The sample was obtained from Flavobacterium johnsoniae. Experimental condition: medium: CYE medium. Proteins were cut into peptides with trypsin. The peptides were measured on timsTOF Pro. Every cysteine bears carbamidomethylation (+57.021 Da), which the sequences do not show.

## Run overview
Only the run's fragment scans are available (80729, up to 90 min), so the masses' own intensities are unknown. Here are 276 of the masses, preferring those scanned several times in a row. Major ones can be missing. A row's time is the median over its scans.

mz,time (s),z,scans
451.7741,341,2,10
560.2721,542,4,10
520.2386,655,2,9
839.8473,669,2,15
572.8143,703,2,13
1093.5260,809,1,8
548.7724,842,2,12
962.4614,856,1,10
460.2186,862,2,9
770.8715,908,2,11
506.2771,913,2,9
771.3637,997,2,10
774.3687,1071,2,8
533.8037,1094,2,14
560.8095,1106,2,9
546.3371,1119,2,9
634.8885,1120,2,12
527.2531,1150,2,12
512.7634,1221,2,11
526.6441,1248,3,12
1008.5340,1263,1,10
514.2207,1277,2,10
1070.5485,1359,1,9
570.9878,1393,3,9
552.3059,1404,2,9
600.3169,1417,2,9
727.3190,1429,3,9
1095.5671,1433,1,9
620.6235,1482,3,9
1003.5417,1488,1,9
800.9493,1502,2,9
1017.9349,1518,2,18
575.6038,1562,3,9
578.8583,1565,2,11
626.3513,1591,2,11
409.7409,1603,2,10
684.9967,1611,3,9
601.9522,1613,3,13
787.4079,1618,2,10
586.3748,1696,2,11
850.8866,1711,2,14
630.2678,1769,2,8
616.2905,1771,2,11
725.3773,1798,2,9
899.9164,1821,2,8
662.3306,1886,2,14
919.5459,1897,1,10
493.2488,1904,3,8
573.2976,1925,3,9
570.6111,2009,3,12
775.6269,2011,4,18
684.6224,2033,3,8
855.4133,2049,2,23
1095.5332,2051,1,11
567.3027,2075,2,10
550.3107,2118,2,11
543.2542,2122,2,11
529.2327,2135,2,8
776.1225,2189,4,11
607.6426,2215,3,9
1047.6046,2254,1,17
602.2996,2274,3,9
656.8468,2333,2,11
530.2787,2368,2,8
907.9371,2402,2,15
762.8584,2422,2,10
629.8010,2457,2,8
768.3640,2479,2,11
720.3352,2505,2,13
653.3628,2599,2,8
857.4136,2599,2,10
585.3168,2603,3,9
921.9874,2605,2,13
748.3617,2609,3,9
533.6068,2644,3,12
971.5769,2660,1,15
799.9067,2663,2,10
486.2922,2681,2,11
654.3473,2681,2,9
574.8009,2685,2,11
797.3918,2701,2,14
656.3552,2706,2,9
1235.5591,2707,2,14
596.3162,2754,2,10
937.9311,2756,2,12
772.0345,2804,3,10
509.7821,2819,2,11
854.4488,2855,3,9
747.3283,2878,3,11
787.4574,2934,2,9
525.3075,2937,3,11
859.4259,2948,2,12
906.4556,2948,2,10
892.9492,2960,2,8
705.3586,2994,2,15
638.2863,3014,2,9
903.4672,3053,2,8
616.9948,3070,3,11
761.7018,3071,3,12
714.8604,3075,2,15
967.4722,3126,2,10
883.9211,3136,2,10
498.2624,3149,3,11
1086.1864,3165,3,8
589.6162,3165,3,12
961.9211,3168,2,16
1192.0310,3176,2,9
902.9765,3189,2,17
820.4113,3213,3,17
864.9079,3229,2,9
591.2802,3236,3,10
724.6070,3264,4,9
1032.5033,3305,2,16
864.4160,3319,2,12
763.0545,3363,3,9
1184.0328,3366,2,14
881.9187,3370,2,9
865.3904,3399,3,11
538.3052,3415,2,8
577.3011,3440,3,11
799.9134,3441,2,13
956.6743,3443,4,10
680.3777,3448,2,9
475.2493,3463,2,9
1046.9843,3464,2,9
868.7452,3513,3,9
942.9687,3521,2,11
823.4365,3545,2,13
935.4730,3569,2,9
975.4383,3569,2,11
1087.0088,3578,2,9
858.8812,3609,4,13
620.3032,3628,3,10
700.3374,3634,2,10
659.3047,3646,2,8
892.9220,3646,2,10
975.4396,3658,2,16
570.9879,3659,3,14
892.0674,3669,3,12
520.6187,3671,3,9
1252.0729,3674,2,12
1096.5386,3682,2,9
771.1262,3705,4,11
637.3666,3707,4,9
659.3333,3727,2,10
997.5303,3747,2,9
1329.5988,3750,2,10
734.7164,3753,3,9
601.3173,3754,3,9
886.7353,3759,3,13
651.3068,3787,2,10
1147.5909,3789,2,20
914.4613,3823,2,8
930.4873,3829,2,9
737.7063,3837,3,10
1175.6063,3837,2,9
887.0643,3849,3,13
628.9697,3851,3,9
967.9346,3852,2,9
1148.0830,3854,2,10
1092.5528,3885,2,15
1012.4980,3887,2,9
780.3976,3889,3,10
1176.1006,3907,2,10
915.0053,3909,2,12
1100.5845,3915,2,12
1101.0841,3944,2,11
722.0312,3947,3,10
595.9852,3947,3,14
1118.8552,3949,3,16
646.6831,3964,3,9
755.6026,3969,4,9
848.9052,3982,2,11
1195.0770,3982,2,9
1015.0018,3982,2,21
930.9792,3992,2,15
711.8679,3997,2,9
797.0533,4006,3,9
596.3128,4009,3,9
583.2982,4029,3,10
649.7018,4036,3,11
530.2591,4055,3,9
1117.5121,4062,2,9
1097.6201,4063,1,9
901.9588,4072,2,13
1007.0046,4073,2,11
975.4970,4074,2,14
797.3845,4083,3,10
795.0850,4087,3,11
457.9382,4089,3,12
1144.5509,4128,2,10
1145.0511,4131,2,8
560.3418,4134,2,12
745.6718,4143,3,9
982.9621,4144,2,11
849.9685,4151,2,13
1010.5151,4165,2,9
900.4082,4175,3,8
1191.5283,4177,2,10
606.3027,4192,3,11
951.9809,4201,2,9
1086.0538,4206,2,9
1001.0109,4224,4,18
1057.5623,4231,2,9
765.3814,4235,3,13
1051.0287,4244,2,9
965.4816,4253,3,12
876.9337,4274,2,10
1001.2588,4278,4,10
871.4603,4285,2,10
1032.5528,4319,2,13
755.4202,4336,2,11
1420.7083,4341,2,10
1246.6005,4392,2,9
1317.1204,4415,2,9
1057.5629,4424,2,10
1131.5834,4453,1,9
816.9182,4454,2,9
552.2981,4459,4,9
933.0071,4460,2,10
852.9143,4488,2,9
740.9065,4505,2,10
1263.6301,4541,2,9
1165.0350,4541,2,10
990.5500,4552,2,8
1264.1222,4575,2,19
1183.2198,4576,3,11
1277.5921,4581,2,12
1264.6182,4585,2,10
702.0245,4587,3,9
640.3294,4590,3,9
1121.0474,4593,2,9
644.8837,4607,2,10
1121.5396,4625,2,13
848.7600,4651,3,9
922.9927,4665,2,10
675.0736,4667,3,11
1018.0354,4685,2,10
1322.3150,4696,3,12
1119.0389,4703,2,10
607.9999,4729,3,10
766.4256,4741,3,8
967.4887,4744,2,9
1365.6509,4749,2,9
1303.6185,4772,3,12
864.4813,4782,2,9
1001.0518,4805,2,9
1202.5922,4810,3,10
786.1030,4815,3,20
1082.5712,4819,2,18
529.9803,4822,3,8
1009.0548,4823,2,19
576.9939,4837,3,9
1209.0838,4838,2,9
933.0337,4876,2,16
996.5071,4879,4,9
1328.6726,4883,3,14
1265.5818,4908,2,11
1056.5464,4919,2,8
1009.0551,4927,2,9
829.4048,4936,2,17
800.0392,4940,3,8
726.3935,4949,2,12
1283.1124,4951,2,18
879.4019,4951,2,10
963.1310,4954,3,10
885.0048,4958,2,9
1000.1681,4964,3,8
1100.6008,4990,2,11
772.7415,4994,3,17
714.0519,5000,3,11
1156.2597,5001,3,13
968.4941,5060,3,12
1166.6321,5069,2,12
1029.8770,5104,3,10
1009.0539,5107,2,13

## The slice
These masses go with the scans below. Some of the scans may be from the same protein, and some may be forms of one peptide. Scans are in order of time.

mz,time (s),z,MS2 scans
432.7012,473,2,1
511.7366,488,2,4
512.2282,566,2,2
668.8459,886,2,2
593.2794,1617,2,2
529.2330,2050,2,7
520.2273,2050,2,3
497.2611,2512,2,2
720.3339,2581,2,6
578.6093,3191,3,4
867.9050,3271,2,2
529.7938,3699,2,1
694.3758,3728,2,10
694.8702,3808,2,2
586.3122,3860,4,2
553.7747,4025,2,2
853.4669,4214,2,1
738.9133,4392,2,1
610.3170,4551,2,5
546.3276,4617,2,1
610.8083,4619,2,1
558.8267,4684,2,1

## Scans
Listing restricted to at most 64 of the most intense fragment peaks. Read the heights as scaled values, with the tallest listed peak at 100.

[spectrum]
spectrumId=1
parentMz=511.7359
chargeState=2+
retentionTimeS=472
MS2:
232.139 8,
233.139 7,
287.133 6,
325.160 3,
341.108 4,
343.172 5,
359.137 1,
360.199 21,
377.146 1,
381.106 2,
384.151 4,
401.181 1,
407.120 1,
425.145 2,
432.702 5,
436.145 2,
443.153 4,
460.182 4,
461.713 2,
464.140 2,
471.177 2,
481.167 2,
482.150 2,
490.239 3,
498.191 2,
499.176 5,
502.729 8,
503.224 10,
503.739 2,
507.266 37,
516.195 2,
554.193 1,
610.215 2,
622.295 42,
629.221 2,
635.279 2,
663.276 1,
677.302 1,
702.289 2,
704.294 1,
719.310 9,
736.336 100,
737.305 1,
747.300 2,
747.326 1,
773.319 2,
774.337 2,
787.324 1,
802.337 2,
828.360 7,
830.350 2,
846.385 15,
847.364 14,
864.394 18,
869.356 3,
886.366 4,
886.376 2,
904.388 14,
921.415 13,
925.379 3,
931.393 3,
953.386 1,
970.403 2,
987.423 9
Suggested sequence: TGQNDFQGR
Chance of being right: 99%
Marked peaks: 232.14 = y2+, 287.13 = b3+, 343.17 = y3-NH3+, 360.20 = y3+, 377.15 = int NDF, 384.15 = b4-NH3+, 401.18 = b4+, 432.70 = y7++, 490.24 = y4-NH3+, 498.19 = b5-H2O+, 499.18 = b5-NH3+, 502.73 = precursor-H2O++, 503.22 = precursor-NH3++, 507.27 = y4+, 622.30 = y5+, 635.28 = a6+, 663.28 = b6+, 719.31 = y6-NH3+, 736.34 = y6+, 773.32 = b7-H2O+, 830.35 = b8-H2O+, 846.39 = y7-H2O+, 847.36 = y7-NH3+, 864.39 = y7+, 904.39 = y8-NH3+, 921.42 = y8+

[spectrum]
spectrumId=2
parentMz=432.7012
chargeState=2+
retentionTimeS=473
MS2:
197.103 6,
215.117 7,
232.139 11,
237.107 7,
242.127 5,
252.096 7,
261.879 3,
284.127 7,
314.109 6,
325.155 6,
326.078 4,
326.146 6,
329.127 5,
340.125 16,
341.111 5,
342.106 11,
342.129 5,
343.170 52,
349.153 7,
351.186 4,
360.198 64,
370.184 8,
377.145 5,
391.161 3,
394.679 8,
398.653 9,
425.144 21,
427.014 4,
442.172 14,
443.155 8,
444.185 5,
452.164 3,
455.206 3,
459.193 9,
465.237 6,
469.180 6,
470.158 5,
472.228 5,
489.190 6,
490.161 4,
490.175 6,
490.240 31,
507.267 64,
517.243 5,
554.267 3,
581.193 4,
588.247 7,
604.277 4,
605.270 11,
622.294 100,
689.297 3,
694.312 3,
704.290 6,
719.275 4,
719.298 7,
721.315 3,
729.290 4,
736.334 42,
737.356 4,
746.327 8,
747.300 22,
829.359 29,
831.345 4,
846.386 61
Compared with scan 1, the neutral mass is about 158.07 Da lighter. Recurring here: scan 1's y2+, y3+, y4+, y5+ and y6+.
Suggested sequence: QNDFQGR
Chance of being right: 99%
Marked peaks: 232.14 = y2+, 340.13 = b3-H2O+, 341.11 = b3-NH3+, 343.17 = y3-NH3+, 360.20 = y3+, 377.15 = int NDF, 391.16 = int DFQ, 490.24 = y4-NH3+, 507.27 = y4+, 604.28 = y5-H2O+, 605.27 = y5-NH3+, 622.29 = y5+, 736.33 = y6+

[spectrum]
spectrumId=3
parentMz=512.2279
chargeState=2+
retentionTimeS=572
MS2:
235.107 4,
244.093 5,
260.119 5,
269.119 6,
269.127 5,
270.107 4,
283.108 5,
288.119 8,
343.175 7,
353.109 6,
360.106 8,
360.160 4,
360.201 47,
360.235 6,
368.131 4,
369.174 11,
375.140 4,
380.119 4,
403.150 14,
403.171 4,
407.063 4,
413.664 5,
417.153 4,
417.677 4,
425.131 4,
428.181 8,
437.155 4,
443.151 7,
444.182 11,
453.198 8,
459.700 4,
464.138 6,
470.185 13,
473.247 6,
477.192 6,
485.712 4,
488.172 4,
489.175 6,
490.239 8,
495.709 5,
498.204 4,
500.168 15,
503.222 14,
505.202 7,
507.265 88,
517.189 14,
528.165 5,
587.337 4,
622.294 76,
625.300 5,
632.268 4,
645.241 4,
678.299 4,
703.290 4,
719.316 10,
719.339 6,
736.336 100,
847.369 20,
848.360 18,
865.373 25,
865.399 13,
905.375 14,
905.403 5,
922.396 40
Relative to scan 1, this peptide measures about 0.98 Da heavier. The peaks in common include that scan's y3+, y4+, y5+ and y6+. Moved by the same mass: scan 1's b3+ to 288.12, y7+ to 865.37, y8+ to 922.40.
Suggested sequence: TGQ[+0.9840]NDFQGR
Chance of being right: 99%
Marked peaks: 244.09 = int Q[+0.9840]N, 260.12 = a3+, 270.11 = b3-H2O+, 288.12 = b3+, 343.18 = y3-NH3+, 360.16 = y6-NH3++, 360.20 = y3+, 453.20 = y8-NH3++, 490.24 = y4-NH3+, 500.17 = b5-NH3+, 503.22 = precursor-H2O++, 505.20 = int NDFQ, 507.27 = y4+, 517.19 = b5+, 622.29 = y5+, 719.32 = y6-NH3+, 736.34 = y6+, 847.37 = y7-H2O+, 848.36 = y7-NH3+, 865.37 = y7+, 905.38 = y8-NH3+, 922.40 = y8+

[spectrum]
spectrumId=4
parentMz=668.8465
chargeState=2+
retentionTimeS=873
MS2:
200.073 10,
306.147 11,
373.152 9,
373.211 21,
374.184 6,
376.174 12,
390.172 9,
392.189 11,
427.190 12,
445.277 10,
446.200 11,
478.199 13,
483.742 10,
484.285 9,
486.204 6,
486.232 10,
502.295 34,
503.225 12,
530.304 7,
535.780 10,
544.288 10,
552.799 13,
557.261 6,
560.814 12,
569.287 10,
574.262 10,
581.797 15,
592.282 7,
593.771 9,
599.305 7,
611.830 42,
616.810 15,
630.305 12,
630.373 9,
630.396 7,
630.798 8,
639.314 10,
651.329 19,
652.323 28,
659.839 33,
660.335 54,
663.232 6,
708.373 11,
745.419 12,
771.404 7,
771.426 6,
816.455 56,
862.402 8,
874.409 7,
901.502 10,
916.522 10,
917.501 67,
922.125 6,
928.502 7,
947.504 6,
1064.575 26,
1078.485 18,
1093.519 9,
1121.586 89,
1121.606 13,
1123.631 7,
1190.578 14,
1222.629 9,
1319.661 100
Suggested sequence: NTGFTAN[+0.9840]KGGQIK
Chance of being right: 99%
Marked peaks: 373.21 = y7++, 445.28 = y4+, 502.30 = y5+, 503.23 = b5-H2O+, 574.26 = b6-H2O+, 592.28 = b6+, 611.83 = y12++, 630.40 = y6+, 659.84 = precursor-H2O++, 660.34 = precursor-NH3++, 745.42 = y7+, 816.46 = y8+, 874.41 = b9-H2O+, 917.50 = y9+, 1064.58 = y10+, 1121.59 = y11+, 1190.58 = b12+, 1222.63 = y12+

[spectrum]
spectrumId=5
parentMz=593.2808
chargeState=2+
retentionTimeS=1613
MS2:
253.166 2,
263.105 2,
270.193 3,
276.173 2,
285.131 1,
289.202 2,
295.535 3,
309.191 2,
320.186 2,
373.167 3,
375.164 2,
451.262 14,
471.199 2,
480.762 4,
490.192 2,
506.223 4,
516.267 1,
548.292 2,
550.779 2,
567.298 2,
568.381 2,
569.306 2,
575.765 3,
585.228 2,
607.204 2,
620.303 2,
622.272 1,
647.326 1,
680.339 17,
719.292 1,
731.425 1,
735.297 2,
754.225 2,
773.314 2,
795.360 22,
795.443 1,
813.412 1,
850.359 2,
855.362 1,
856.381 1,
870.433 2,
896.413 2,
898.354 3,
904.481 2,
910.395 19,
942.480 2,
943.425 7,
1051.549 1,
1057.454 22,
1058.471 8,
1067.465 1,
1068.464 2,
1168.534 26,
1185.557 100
Suggested sequence: KFDDNDYLR
Chance of being right: 99%
Marked peaks: 270.19 = y2-H2O+, 276.17 = b2+, 451.26 = y3+, 506.22 = b4+, 548.29 = y4-H2O+, 680.34 = y5+, 735.30 = b6+, 795.36 = y6+, 898.35 = b7+, 910.40 = y7+, 1057.45 = y8+, 1185.56 = precursor+

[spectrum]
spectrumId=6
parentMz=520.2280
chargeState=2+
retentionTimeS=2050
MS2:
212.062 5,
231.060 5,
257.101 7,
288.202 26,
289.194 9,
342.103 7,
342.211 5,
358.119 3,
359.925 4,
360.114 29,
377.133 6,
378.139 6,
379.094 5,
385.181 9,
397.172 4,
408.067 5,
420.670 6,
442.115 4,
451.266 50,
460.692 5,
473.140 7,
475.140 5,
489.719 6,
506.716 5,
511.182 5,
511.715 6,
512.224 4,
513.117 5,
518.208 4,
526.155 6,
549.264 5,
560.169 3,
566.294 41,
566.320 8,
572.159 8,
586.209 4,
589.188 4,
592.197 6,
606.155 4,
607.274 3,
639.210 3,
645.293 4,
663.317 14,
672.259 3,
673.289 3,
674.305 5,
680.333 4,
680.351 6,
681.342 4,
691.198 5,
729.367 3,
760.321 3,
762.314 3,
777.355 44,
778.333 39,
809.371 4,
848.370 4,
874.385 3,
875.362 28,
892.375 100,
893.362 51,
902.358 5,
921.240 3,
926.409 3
Compared with scan 5, this peptide measures about 146.11 Da lighter. Shared peaks include scan 5's y3+ and y5+. Shifted by that mass: that scan's b4+ to 360.11 (b3+ here), b6+ to 589.19 (b5+ here).
Suggested sequence: FDD[-18.0106]NDYLR
Chance of being right: 90%
Marked peaks: 288.20 = y2+, 342.10 = b3-H2O+, 360.11 = b3+, 451.27 = y3+, 511.72 = precursor-NH3++, 549.26 = y4-NH3+, 566.29 = y4+, 572.16 = b5-NH3+, 589.19 = b5+, 663.32 = y5-NH3+, 680.33 = y5+, 760.32 = y6-NH3+, 777.36 = y6+, 875.36 = y7-NH3+, 892.38 = y7+

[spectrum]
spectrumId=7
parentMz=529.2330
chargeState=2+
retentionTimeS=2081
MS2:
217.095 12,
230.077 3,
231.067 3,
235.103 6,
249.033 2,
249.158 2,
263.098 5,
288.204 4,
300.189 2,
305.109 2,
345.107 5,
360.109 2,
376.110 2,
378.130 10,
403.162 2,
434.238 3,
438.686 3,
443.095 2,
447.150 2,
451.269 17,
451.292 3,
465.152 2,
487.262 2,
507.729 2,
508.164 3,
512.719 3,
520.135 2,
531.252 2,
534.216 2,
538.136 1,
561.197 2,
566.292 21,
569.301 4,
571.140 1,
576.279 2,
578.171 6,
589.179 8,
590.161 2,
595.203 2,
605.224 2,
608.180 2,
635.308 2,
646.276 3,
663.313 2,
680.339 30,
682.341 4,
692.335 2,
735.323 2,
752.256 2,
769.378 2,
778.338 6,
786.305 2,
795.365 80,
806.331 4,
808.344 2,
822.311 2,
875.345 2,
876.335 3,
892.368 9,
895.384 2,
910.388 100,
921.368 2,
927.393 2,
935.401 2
Compared with scan 6, the neutral mass is about 18.01 Da heavier. Shared peaks include scan 6's y2+, y3+, y4+ and y5+. Moved by the same mass: scan 6's b3+ to 378.13, y6+ to 795.37, y7+ to 910.39.
Suggested sequence: FDDNDYLR
Chance of being right: 99%
Marked peaks: 230.08 = int DN, 235.10 = a2+, 263.10 = b2+, 288.20 = y2+, 345.11 = int DDN, 378.13 = b3+, 434.24 = y3-NH3+, 451.27 = y3+, 508.16 = int DNDY, 566.29 = y4+, 589.18 = b5-H2O+, 663.31 = y5-NH3+, 680.34 = y5+, 752.26 = b6-H2O+, 778.34 = y6-NH3+, 795.37 = y6+, 892.37 = y7-H2O+, 910.39 = y7+

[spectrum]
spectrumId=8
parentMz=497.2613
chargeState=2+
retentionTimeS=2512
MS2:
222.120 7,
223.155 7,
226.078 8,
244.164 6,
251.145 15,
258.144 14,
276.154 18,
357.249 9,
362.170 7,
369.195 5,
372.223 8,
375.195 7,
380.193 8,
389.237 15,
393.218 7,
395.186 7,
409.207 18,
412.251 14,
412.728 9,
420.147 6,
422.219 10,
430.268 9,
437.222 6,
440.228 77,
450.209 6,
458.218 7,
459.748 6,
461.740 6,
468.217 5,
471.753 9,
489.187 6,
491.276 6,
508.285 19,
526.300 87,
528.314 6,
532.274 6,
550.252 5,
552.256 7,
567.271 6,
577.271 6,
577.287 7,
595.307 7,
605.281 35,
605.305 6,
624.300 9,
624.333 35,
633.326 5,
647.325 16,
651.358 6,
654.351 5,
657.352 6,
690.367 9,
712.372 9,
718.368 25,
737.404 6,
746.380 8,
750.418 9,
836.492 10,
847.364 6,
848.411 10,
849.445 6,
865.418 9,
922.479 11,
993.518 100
Suggested sequence: AD[-18.0106]LWHIEK
Chance of being right: 90%
Marked peaks: 258.14 = y2-H2O+, 276.15 = y2+, 380.19 = int HIE, 389.24 = y3+, 440.23 = a4+, 450.21 = b4-H2O+, 461.74 = y7++, 468.22 = b4+, 508.29 = y4-H2O+, 526.30 = y4+, 577.29 = a5+, 605.28 = b5+, 690.37 = a6+, 712.37 = y5+, 718.37 = b6+, 922.48 = y7+

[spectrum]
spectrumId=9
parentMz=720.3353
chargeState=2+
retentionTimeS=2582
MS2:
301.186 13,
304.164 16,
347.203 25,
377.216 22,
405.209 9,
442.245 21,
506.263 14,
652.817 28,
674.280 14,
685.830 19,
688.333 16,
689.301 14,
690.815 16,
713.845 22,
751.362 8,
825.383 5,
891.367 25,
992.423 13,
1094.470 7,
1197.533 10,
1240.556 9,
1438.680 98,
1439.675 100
Suggested sequence: AKFTTSDYGM[+15.9949]FR
Chance of being right: 90%
Marked peaks: 347.20 = b3+, 688.33 = precursor-CH4SO++, 689.30 = y5+, 751.36 = b7+, 891.37 = y7+, 992.42 = y8+

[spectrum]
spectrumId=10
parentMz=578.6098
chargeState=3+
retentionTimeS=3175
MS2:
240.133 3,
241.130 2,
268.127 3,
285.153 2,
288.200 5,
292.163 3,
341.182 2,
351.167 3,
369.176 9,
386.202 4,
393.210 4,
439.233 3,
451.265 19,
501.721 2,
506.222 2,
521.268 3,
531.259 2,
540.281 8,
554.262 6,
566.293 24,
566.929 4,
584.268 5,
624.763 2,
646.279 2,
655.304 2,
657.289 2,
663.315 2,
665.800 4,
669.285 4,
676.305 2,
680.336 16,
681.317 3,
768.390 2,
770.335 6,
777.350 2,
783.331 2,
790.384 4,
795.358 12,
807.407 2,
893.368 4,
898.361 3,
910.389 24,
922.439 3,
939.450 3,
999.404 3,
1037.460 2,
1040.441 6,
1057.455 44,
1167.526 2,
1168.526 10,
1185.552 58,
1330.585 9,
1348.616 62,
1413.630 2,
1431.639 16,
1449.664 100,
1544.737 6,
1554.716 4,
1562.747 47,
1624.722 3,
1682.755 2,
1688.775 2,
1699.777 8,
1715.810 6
Relative to scan 5, this peptide measures about 548.26 Da heavier. Recurring here: scan 5's y3+, y5+, y6+, y7+ and y8+.
Suggested sequence: GNITYKFDDNDYLR
Chance of being right: 99%
Marked peaks: 268.13 = b3-NH3+, 285.15 = b3+, 288.20 = y2+, 292.16 = int YK, 369.18 = b4-NH3+, 386.20 = b4+, 393.21 = int TYK, 439.23 = int YKF, 451.27 = y3+, 506.22 = int KFDD, 531.26 = b5-H2O+, 540.28 = int TYKF, 554.26 = int YKFD, 566.29 = y4+, 663.32 = y5-NH3+, 665.80 = y10-H2O++, 680.34 = y5+, 777.35 = y6-H2O+, 795.36 = y6+, 807.41 = b7-NH3+, 893.37 = y7-NH3+, 910.39 = y7+, 939.45 = b8+, 1037.46 = b9-NH3+, 1057.46 = y8+, 1168.53 = b10+, 1185.55 = y9+, 1348.62 = y10+, 1449.66 = y11+, 1544.74 = y12-H2O+, 1562.75 = y12+

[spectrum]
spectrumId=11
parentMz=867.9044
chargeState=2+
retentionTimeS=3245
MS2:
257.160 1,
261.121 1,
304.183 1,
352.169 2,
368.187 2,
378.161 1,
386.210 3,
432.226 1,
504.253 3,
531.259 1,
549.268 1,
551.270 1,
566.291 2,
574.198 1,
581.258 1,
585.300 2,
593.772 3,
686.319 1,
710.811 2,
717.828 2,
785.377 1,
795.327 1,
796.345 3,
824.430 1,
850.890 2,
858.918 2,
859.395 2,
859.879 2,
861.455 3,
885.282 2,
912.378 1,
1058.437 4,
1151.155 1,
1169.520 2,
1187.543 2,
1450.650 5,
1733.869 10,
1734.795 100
Compared with scan 10, the neutral mass is about 0.99 Da heavier. Recurring here: that scan's b4+ and y4+. Shifted by that mass: that scan's b10+ to 1169.52, y6+ to 796.35, y8+ to 1058.44, y11+ to 1450.65.
Suggested sequence: GNITYKFDDN[+0.9840]DYLR
Chance of being right: 98%
Marked peaks: 257.16 = a3+, 368.19 = b4-H2O+, 386.21 = b4+, 531.26 = b5-H2O+, 549.27 = b5+, 566.29 = y4+, 593.77 = y9++, 796.35 = y6+, 824.43 = b7+, 859.40 = precursor-NH3++, 1058.44 = y8+, 1169.52 = b10+, 1450.65 = y11+, 1734.80 = precursor+

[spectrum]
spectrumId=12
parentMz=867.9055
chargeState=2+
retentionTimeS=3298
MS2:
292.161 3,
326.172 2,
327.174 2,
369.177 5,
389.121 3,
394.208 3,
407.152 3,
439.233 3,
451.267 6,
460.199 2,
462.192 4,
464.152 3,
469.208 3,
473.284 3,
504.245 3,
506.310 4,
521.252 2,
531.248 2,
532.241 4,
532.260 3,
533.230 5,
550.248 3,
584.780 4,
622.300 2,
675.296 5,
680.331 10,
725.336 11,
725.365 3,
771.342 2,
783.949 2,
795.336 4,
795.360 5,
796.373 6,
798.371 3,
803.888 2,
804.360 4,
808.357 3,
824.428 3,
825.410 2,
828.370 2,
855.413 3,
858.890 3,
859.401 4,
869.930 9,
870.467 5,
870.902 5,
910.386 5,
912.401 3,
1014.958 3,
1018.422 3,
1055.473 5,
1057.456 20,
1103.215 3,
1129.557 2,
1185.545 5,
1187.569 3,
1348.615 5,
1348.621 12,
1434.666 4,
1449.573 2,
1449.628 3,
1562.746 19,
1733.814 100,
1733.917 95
Against scan 10, this peptide measures about 0.99 Da heavier. Shared peaks include scan 10's y3+, y5+, y6+, y7+, y8+, y9+, y10+ and y12+.
Suggested sequence: GN[+0.9840]ITYKFDDNDYLR
Chance of being right: 98%
Marked peaks: 369.18 = b4-H2O+, 439.23 = int YKF, 451.27 = y3+, 532.24 = b5-H2O+, 533.23 = b5-NH3+, 550.25 = b5+, 680.33 = y5+, 725.34 = y11++, 795.36 = y6+, 825.41 = b7+, 858.89 = precursor-H2O++, 910.39 = y7+, 1055.47 = b9+, 1057.46 = y8+, 1185.55 = y9+, 1348.62 = y10+, 1562.75 = y12+

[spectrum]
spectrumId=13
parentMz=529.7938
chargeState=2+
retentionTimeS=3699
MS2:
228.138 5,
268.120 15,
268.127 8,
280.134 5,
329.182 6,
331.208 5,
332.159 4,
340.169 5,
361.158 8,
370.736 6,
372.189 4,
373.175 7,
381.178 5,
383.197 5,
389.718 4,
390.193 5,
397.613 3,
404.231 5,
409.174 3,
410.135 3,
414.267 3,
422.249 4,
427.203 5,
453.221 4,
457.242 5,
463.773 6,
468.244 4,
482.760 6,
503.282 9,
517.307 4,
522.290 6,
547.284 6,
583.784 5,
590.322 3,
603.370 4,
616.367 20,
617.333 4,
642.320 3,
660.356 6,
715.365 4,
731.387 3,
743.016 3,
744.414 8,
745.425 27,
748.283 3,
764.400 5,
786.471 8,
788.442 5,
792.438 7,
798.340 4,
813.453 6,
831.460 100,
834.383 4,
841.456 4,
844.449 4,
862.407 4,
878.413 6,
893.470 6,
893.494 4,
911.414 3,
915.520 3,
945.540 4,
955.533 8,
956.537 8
Suggested sequence: NLSGALIQDK
Chance of being right: 99%
Marked peaks: 228.14 = b2+, 329.18 = int LSGA, 372.19 = b4+, 373.18 = y3-NH3+, 390.19 = y3+, 463.77 = y9-H2O++, 503.28 = y4+, 616.37 = y5+, 744.41 = y7+, 813.45 = y8-H2O+, 831.46 = y8+

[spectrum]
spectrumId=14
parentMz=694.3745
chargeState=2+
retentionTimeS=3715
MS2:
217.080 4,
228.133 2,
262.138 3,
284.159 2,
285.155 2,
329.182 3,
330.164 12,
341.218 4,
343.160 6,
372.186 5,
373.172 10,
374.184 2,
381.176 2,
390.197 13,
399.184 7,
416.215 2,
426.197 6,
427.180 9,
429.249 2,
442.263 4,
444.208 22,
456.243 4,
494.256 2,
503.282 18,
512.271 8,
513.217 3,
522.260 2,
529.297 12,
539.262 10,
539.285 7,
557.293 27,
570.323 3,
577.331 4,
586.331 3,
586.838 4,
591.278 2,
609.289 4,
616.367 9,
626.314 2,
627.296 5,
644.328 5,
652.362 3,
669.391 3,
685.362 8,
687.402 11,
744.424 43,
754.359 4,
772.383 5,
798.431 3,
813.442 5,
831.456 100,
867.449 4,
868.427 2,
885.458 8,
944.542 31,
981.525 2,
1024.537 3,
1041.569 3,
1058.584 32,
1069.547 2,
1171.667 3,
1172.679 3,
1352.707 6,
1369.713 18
Compared with scan 13, this peptide measures about 329.16 Da heavier. Shared peaks include scan 13's y3+, y4+, y5+, y7+ and y8+. Shifted by that mass: scan 13's b2+ to 557.29 (b5+ here).
Suggested sequence: TDLNLSGALIQDK
Chance of being right: 99%
Marked peaks: 217.08 = b2+, 228.13 = int LN, 262.14 = y2+, 329.18 = int LSGA, 330.16 = b3+, 341.22 = int LNL, 343.16 = int DLN, 372.19 = y3-H2O+, 373.17 = y3-NH3+, 390.20 = y3+, 416.22 = a4+, 426.20 = b4-H2O+, 427.18 = b4-NH3+, 444.21 = b4+, 456.24 = int DLNL, 503.28 = y4+, 529.30 = a5+, 539.29 = b5-H2O+, 557.29 = b5+, 577.33 = y11-H2O++, 586.33 = y11++, 586.84 = y11++ iso1, 616.37 = y5+, 626.31 = b6-H2O+, 627.30 = b6-NH3+, 644.33 = b6+, 669.39 = y6-H2O+, 685.36 = precursor-H2O++, 687.40 = y6+, 744.42 = y7+, 772.38 = b8+, 813.44 = y8-H2O+, 831.46 = y8+, 867.45 = b9-H2O+, 885.46 = b9+, 944.54 = y9+, 981.53 = b10-NH3+, 1041.57 = y10-NH3+, 1058.58 = y10+, 1171.67 = y11+, 1172.68 = y11+ iso1

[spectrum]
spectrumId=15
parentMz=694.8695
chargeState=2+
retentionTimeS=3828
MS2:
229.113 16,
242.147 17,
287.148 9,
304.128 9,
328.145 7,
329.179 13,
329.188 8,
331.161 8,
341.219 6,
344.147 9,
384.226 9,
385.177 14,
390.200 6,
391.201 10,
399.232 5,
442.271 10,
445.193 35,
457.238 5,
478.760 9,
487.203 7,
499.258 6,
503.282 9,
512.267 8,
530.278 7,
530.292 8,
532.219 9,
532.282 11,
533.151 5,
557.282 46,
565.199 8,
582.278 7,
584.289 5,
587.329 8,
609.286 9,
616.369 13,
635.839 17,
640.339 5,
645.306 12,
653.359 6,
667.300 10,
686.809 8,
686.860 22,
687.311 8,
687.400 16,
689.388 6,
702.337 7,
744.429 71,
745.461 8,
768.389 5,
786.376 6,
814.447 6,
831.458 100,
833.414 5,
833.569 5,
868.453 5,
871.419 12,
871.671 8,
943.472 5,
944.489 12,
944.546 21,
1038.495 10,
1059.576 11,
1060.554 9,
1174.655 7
Relative to scan 14, this peptide measures about 0.99 Da heavier. The peaks in common include that scan's y3+, y4+, y5+, y6+, y7+, y8+ and y9+. Shifted by that mass: that scan's b4+ to 445.19, b6+ to 645.31, y10+ to 1059.58.
Suggested sequence: TDLN[+0.9840]LSGALIQDK
Chance of being right: 99%
Marked peaks: 344.15 = int DLN[+0.9840], 390.20 = y3+, 445.19 = b4+, 503.28 = y4+, 530.29 = y10++, 616.37 = y5+, 635.84 = y12-NH3++, 645.31 = b6+, 687.40 = y6+, 702.34 = b7+, 744.43 = y7+, 814.45 = y8-NH3+, 831.46 = y8+, 868.45 = b9-H2O+, 944.55 = y9+, 1059.58 = y10+

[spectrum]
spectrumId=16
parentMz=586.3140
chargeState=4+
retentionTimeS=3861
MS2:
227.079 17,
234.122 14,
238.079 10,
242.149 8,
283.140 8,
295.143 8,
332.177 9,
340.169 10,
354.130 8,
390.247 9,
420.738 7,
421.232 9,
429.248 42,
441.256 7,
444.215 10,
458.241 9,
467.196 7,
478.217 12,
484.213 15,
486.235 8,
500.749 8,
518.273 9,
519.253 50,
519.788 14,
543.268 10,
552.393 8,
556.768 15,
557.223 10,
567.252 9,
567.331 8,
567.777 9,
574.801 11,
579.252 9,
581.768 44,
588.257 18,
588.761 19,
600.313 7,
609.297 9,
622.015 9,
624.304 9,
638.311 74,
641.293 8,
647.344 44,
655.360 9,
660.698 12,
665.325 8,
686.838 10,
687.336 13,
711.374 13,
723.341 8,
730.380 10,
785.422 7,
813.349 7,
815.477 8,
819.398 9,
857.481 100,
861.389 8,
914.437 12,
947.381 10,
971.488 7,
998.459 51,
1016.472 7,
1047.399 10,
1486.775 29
Suggested sequence: HLDDRNTFYLPIPLKSNNGK
Chance of being right: 90%
Marked peaks: 420.74 = y8-NH3++, 429.25 = y8++, 519.25 = y5+, 581.77 = b9++, 638.31 = b10++, 647.34 = y6+, 686.84 = b11++, 687.34 = b11++ iso1, 857.48 = y8+

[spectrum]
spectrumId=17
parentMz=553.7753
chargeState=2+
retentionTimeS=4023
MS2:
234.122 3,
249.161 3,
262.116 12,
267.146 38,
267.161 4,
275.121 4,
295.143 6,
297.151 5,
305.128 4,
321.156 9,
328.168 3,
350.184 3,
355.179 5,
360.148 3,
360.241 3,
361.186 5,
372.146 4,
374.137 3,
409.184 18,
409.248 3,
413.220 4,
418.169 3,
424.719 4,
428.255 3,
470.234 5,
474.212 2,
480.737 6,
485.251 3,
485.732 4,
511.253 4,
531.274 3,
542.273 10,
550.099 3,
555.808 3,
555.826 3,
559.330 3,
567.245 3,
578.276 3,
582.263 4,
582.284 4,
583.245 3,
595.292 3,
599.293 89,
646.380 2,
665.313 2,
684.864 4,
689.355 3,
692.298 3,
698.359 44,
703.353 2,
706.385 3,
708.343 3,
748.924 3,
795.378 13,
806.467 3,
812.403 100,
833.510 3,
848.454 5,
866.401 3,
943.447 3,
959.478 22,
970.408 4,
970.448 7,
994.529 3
Suggested sequence: FFNVGGFYR
Chance of being right: 99%
Marked peaks: 267.15 = a2+, 295.14 = b2+, 321.16 = y2-NH3+, 361.19 = int FNV, 409.18 = b3+, 485.25 = y3+, 542.27 = y4+, 582.26 = y5-NH3+, 599.29 = y5+, 698.36 = y6+, 795.38 = y7-NH3+, 812.40 = y7+, 959.48 = y8+

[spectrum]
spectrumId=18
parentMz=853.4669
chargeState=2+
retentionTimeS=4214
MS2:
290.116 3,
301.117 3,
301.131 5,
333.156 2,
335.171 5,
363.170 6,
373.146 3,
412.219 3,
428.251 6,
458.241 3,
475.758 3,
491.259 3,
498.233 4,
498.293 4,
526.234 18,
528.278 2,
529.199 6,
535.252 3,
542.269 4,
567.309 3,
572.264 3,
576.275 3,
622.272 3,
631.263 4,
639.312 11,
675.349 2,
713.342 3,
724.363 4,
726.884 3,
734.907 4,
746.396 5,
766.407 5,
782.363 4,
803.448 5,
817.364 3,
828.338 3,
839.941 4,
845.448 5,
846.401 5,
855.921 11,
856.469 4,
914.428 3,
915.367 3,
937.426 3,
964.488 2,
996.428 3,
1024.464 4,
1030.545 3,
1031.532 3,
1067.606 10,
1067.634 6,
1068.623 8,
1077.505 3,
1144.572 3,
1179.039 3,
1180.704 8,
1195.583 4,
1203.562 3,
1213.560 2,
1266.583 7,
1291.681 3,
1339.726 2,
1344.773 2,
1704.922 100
Suggested sequence: NTFYLPIPLKSNNGK
Chance of being right: 60%
Marked peaks: 335.17 = a3+, 363.17 = b3+, 526.23 = b4+, 639.31 = b5+, 1067.63 = y10+, 1180.70 = y11+

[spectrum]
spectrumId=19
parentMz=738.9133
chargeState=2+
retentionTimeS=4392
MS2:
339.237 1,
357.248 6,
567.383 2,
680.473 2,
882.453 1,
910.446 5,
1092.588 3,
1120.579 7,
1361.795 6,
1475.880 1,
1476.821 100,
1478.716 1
Suggested sequence: DRNTFYLPIPLK
Chance of being right: 90%
Marked peaks: 339.24 = y3-H2O+, 357.25 = y3+, 567.38 = y5+, 680.47 = y6+, 882.45 = a7+, 910.45 = b7+, 1092.59 = a9+, 1120.58 = b9+, 1361.80 = y11+, 1476.82 = precursor+

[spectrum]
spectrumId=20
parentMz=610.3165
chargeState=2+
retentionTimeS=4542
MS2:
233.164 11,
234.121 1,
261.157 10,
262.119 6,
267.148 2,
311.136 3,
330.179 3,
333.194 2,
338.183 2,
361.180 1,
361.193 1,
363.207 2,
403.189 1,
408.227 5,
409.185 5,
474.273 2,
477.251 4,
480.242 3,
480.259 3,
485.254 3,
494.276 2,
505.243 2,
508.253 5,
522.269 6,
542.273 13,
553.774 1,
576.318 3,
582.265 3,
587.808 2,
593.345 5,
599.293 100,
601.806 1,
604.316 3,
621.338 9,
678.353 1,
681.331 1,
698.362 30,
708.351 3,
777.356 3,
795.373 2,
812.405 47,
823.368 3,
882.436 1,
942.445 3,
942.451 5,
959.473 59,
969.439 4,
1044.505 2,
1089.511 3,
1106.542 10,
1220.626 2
Relative to scan 17, the neutral mass is about 113.08 Da heavier. Shared peaks include scan 17's y3+, y4+, y5+, y6+, y7+ and y8+. Moved by the same mass: that scan's b2+ to 408.23 (b3+ here), b3+ to 522.27 (b4+ here).
Suggested sequence: LFFNVGGFYR
Chance of being right: 99%
Marked peaks: 233.16 = a2+, 261.16 = b2+, 262.12 = int FN, 311.14 = int FY, 338.18 = y2+, 408.23 = b3+, 409.19 = int FFN, 480.24 = y8++, 485.25 = y3+, 494.28 = a4+, 505.24 = b4-NH3+, 508.25 = int FFNV, 522.27 = b4+, 542.27 = y4+, 553.77 = y9++, 582.27 = y5-NH3+, 593.35 = a5+, 599.29 = y5+, 601.81 = precursor-NH3++, 604.32 = b5-NH3+, 621.34 = b5+, 678.35 = b6+, 681.33 = y6-NH3+, 698.36 = y6+, 795.37 = y7-NH3+, 812.41 = y7+, 942.45 = y8-NH3+, 959.47 = y8+, 1089.51 = y9-NH3+, 1106.54 = y9+

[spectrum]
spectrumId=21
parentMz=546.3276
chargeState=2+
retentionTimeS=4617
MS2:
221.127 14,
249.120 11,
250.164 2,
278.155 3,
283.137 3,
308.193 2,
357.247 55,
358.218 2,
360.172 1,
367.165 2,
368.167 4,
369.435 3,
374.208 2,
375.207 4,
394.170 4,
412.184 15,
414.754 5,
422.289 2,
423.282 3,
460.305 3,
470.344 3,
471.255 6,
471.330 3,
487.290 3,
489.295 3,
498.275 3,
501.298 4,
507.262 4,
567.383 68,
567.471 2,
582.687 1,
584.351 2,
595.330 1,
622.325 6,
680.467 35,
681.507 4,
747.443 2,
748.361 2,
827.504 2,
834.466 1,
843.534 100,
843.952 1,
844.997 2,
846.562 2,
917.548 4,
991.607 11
Relative to scan 19, the neutral mass is about 385.17 Da lighter. The peaks in common include scan 19's y3+, y5+ and y6+.
Suggested sequence: TFYLPIPLK
Chance of being right: 99%
Marked peaks: 221.13 = a2+, 249.12 = b2+, 308.19 = int PIP, 357.25 = y3+, 374.21 = int YLP, 394.17 = b3-H2O+, 412.18 = b3+, 487.29 = y8-NH3++, 507.26 = b4-H2O+, 567.38 = y5+, 622.33 = b5+, 680.47 = y6+, 843.53 = y7+

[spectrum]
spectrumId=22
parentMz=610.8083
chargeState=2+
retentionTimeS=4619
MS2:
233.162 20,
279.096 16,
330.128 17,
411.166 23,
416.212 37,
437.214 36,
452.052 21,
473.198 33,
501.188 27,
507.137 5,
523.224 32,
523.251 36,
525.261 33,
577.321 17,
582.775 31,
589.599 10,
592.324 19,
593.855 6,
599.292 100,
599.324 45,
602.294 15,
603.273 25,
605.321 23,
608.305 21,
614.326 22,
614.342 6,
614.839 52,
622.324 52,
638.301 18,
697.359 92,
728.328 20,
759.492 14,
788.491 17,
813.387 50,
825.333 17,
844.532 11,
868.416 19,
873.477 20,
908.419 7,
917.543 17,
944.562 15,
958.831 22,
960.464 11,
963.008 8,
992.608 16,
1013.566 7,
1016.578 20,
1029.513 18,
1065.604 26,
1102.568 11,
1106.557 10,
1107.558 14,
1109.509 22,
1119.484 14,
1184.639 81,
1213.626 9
Compared with scan 20, the neutral mass is about 0.98 Da heavier. Recurring here: scan 20's y5+. Moved by the same mass: scan 20's b4+ to 523.25, b5+ to 622.32, y7+ to 813.39, y8+ to 960.46.
Suggested sequence: LFFN[+0.9840]VGGFYR
Chance of being right: 55%
Marked peaks: 233.16 = a2+, 523.25 = b4+, 599.29 = y5+, 602.29 = precursor-NH3++, 622.32 = b5+, 813.39 = y7+, 960.46 = y8+

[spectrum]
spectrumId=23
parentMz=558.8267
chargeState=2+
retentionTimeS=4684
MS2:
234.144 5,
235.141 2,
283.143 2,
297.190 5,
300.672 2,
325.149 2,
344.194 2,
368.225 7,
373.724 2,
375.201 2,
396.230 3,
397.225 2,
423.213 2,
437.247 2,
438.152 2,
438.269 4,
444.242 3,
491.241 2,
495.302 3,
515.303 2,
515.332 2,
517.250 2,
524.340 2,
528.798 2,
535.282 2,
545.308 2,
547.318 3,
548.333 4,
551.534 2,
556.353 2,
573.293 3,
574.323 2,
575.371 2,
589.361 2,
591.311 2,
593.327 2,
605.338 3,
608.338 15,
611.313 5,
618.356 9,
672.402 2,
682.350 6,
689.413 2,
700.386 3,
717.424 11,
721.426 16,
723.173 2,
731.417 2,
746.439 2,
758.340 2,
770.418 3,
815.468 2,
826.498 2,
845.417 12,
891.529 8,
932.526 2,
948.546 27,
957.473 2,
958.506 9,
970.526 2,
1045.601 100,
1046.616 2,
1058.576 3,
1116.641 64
Suggested sequence: APGGIINFISK
Chance of being right: 99%
Marked peaks: 234.14 = y2+, 283.14 = b4+, 375.20 = int INF, 438.27 = int PGGII, 591.31 = y5-NH3+, 605.34 = b7-H2O+, 608.34 = y5+, 721.43 = y6+, 770.42 = b8+, 891.53 = y8+, 948.55 = y9+, 970.53 = b10+, 1045.60 = y10+, 1116.64 = precursor+

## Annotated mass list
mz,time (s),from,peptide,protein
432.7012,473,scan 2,QNDFQGR,"Outer membrane receptor proteins, mostly Fe transport (A0A1M5H4G5)"
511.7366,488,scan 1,TGQNDFQGR,"Outer membrane receptor proteins, mostly Fe transport (A0A1M5H4G5)"
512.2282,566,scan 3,TGQ[+0.9840]NDFQGR,"Outer membrane receptor proteins, mostly Fe transport (A0A1M5H4G5)"
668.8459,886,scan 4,NTGFTAN[+0.9840]KGGQIK,"Outer membrane receptor proteins, mostly Fe transport (A0A1M5H4G5)"
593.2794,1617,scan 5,KFDDNDYLR,"Outer membrane receptor proteins, mostly Fe transport (A0A1M5H4G5)"
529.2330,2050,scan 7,FDDNDYLR,"Outer membrane receptor proteins, mostly Fe transport (A0A1M5H4G5)"
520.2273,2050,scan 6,FDD[-18.0106]NDYLR,"Outer membrane receptor proteins, mostly Fe transport (A0A1M5H4G5)"
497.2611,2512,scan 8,AD[-18.0106]LWHIEK,"Outer membrane receptor proteins, mostly Fe transport (A0A1M5H4G5)"
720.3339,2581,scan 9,AKFTTSDYGM[+15.9949]FR,"Outer membrane receptor proteins, mostly Fe transport (A0A1M5H4G5)"
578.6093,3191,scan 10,GNITYKFDDNDYLR,"Outer membrane receptor proteins, mostly Fe transport (A0A1M5H4G5)"
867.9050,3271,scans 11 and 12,GN[+0.9840]ITYKFDDNDYLR,"Outer membrane receptor proteins, mostly Fe transport (A0A1M5H4G5)"
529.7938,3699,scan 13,NLSGALIQDK,"Outer membrane receptor proteins, mostly Fe transport (A0A1M5H4G5)"
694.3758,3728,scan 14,TDLNLSGALIQDK,"Outer membrane receptor proteins, mostly Fe transport (A0A1M5H4G5)"
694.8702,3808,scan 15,TDLN[+0.9840]LSGALIQDK,"Outer membrane receptor proteins, mostly Fe transport (A0A1M5H4G5)"
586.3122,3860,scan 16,HLDDRNTFYLPIPLKSNNGK,"Outer membrane receptor proteins, mostly Fe transport (A0A1M5H4G5)"
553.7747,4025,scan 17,FFNVGGFYR,"Outer membrane receptor proteins, mostly Fe transport (A0A1M5H4G5)"
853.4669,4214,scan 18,NTFYLPIPLKSNNGK (uncertain),"Outer membrane receptor proteins, mostly Fe transport (A0A1M5H4G5), if the peptide is right"
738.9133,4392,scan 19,DRNTFYLPIPLK,"Outer membrane receptor proteins, mostly Fe transport (A0A1M5H4G5)"
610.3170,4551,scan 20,LFFNVGGFYR,"Outer membrane receptor proteins, mostly Fe transport (A0A1M5H4G5)"
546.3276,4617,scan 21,TFYLPIPLK,"Outer membrane receptor proteins, mostly Fe transport (A0A1M5H4G5)"
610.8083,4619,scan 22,LFFN[+0.9840]VGGFYR (uncertain),"Outer membrane receptor proteins, mostly Fe transport (A0A1M5H4G5), if the peptide is right"
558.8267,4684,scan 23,APGGIINFISK,"Outer membrane receptor proteins, mostly Fe transport (A0A1M5H4G5)"

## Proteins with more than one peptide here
- Scans 1, 2, 3, 4, 5, 6, 7, 8, 9, 10, 11, 12, 13, 14, 15, 16, 17, 19, 20, 21 and 23: 16 peptides of Outer membrane receptor proteins, mostly Fe transport (SAMN05444388_101690, A0A1M5H4G5). These scans cover residues 235-289, 296-322, 327-346 and 467-474 of its 879 residues. Scans 18 and 22 may belong here too.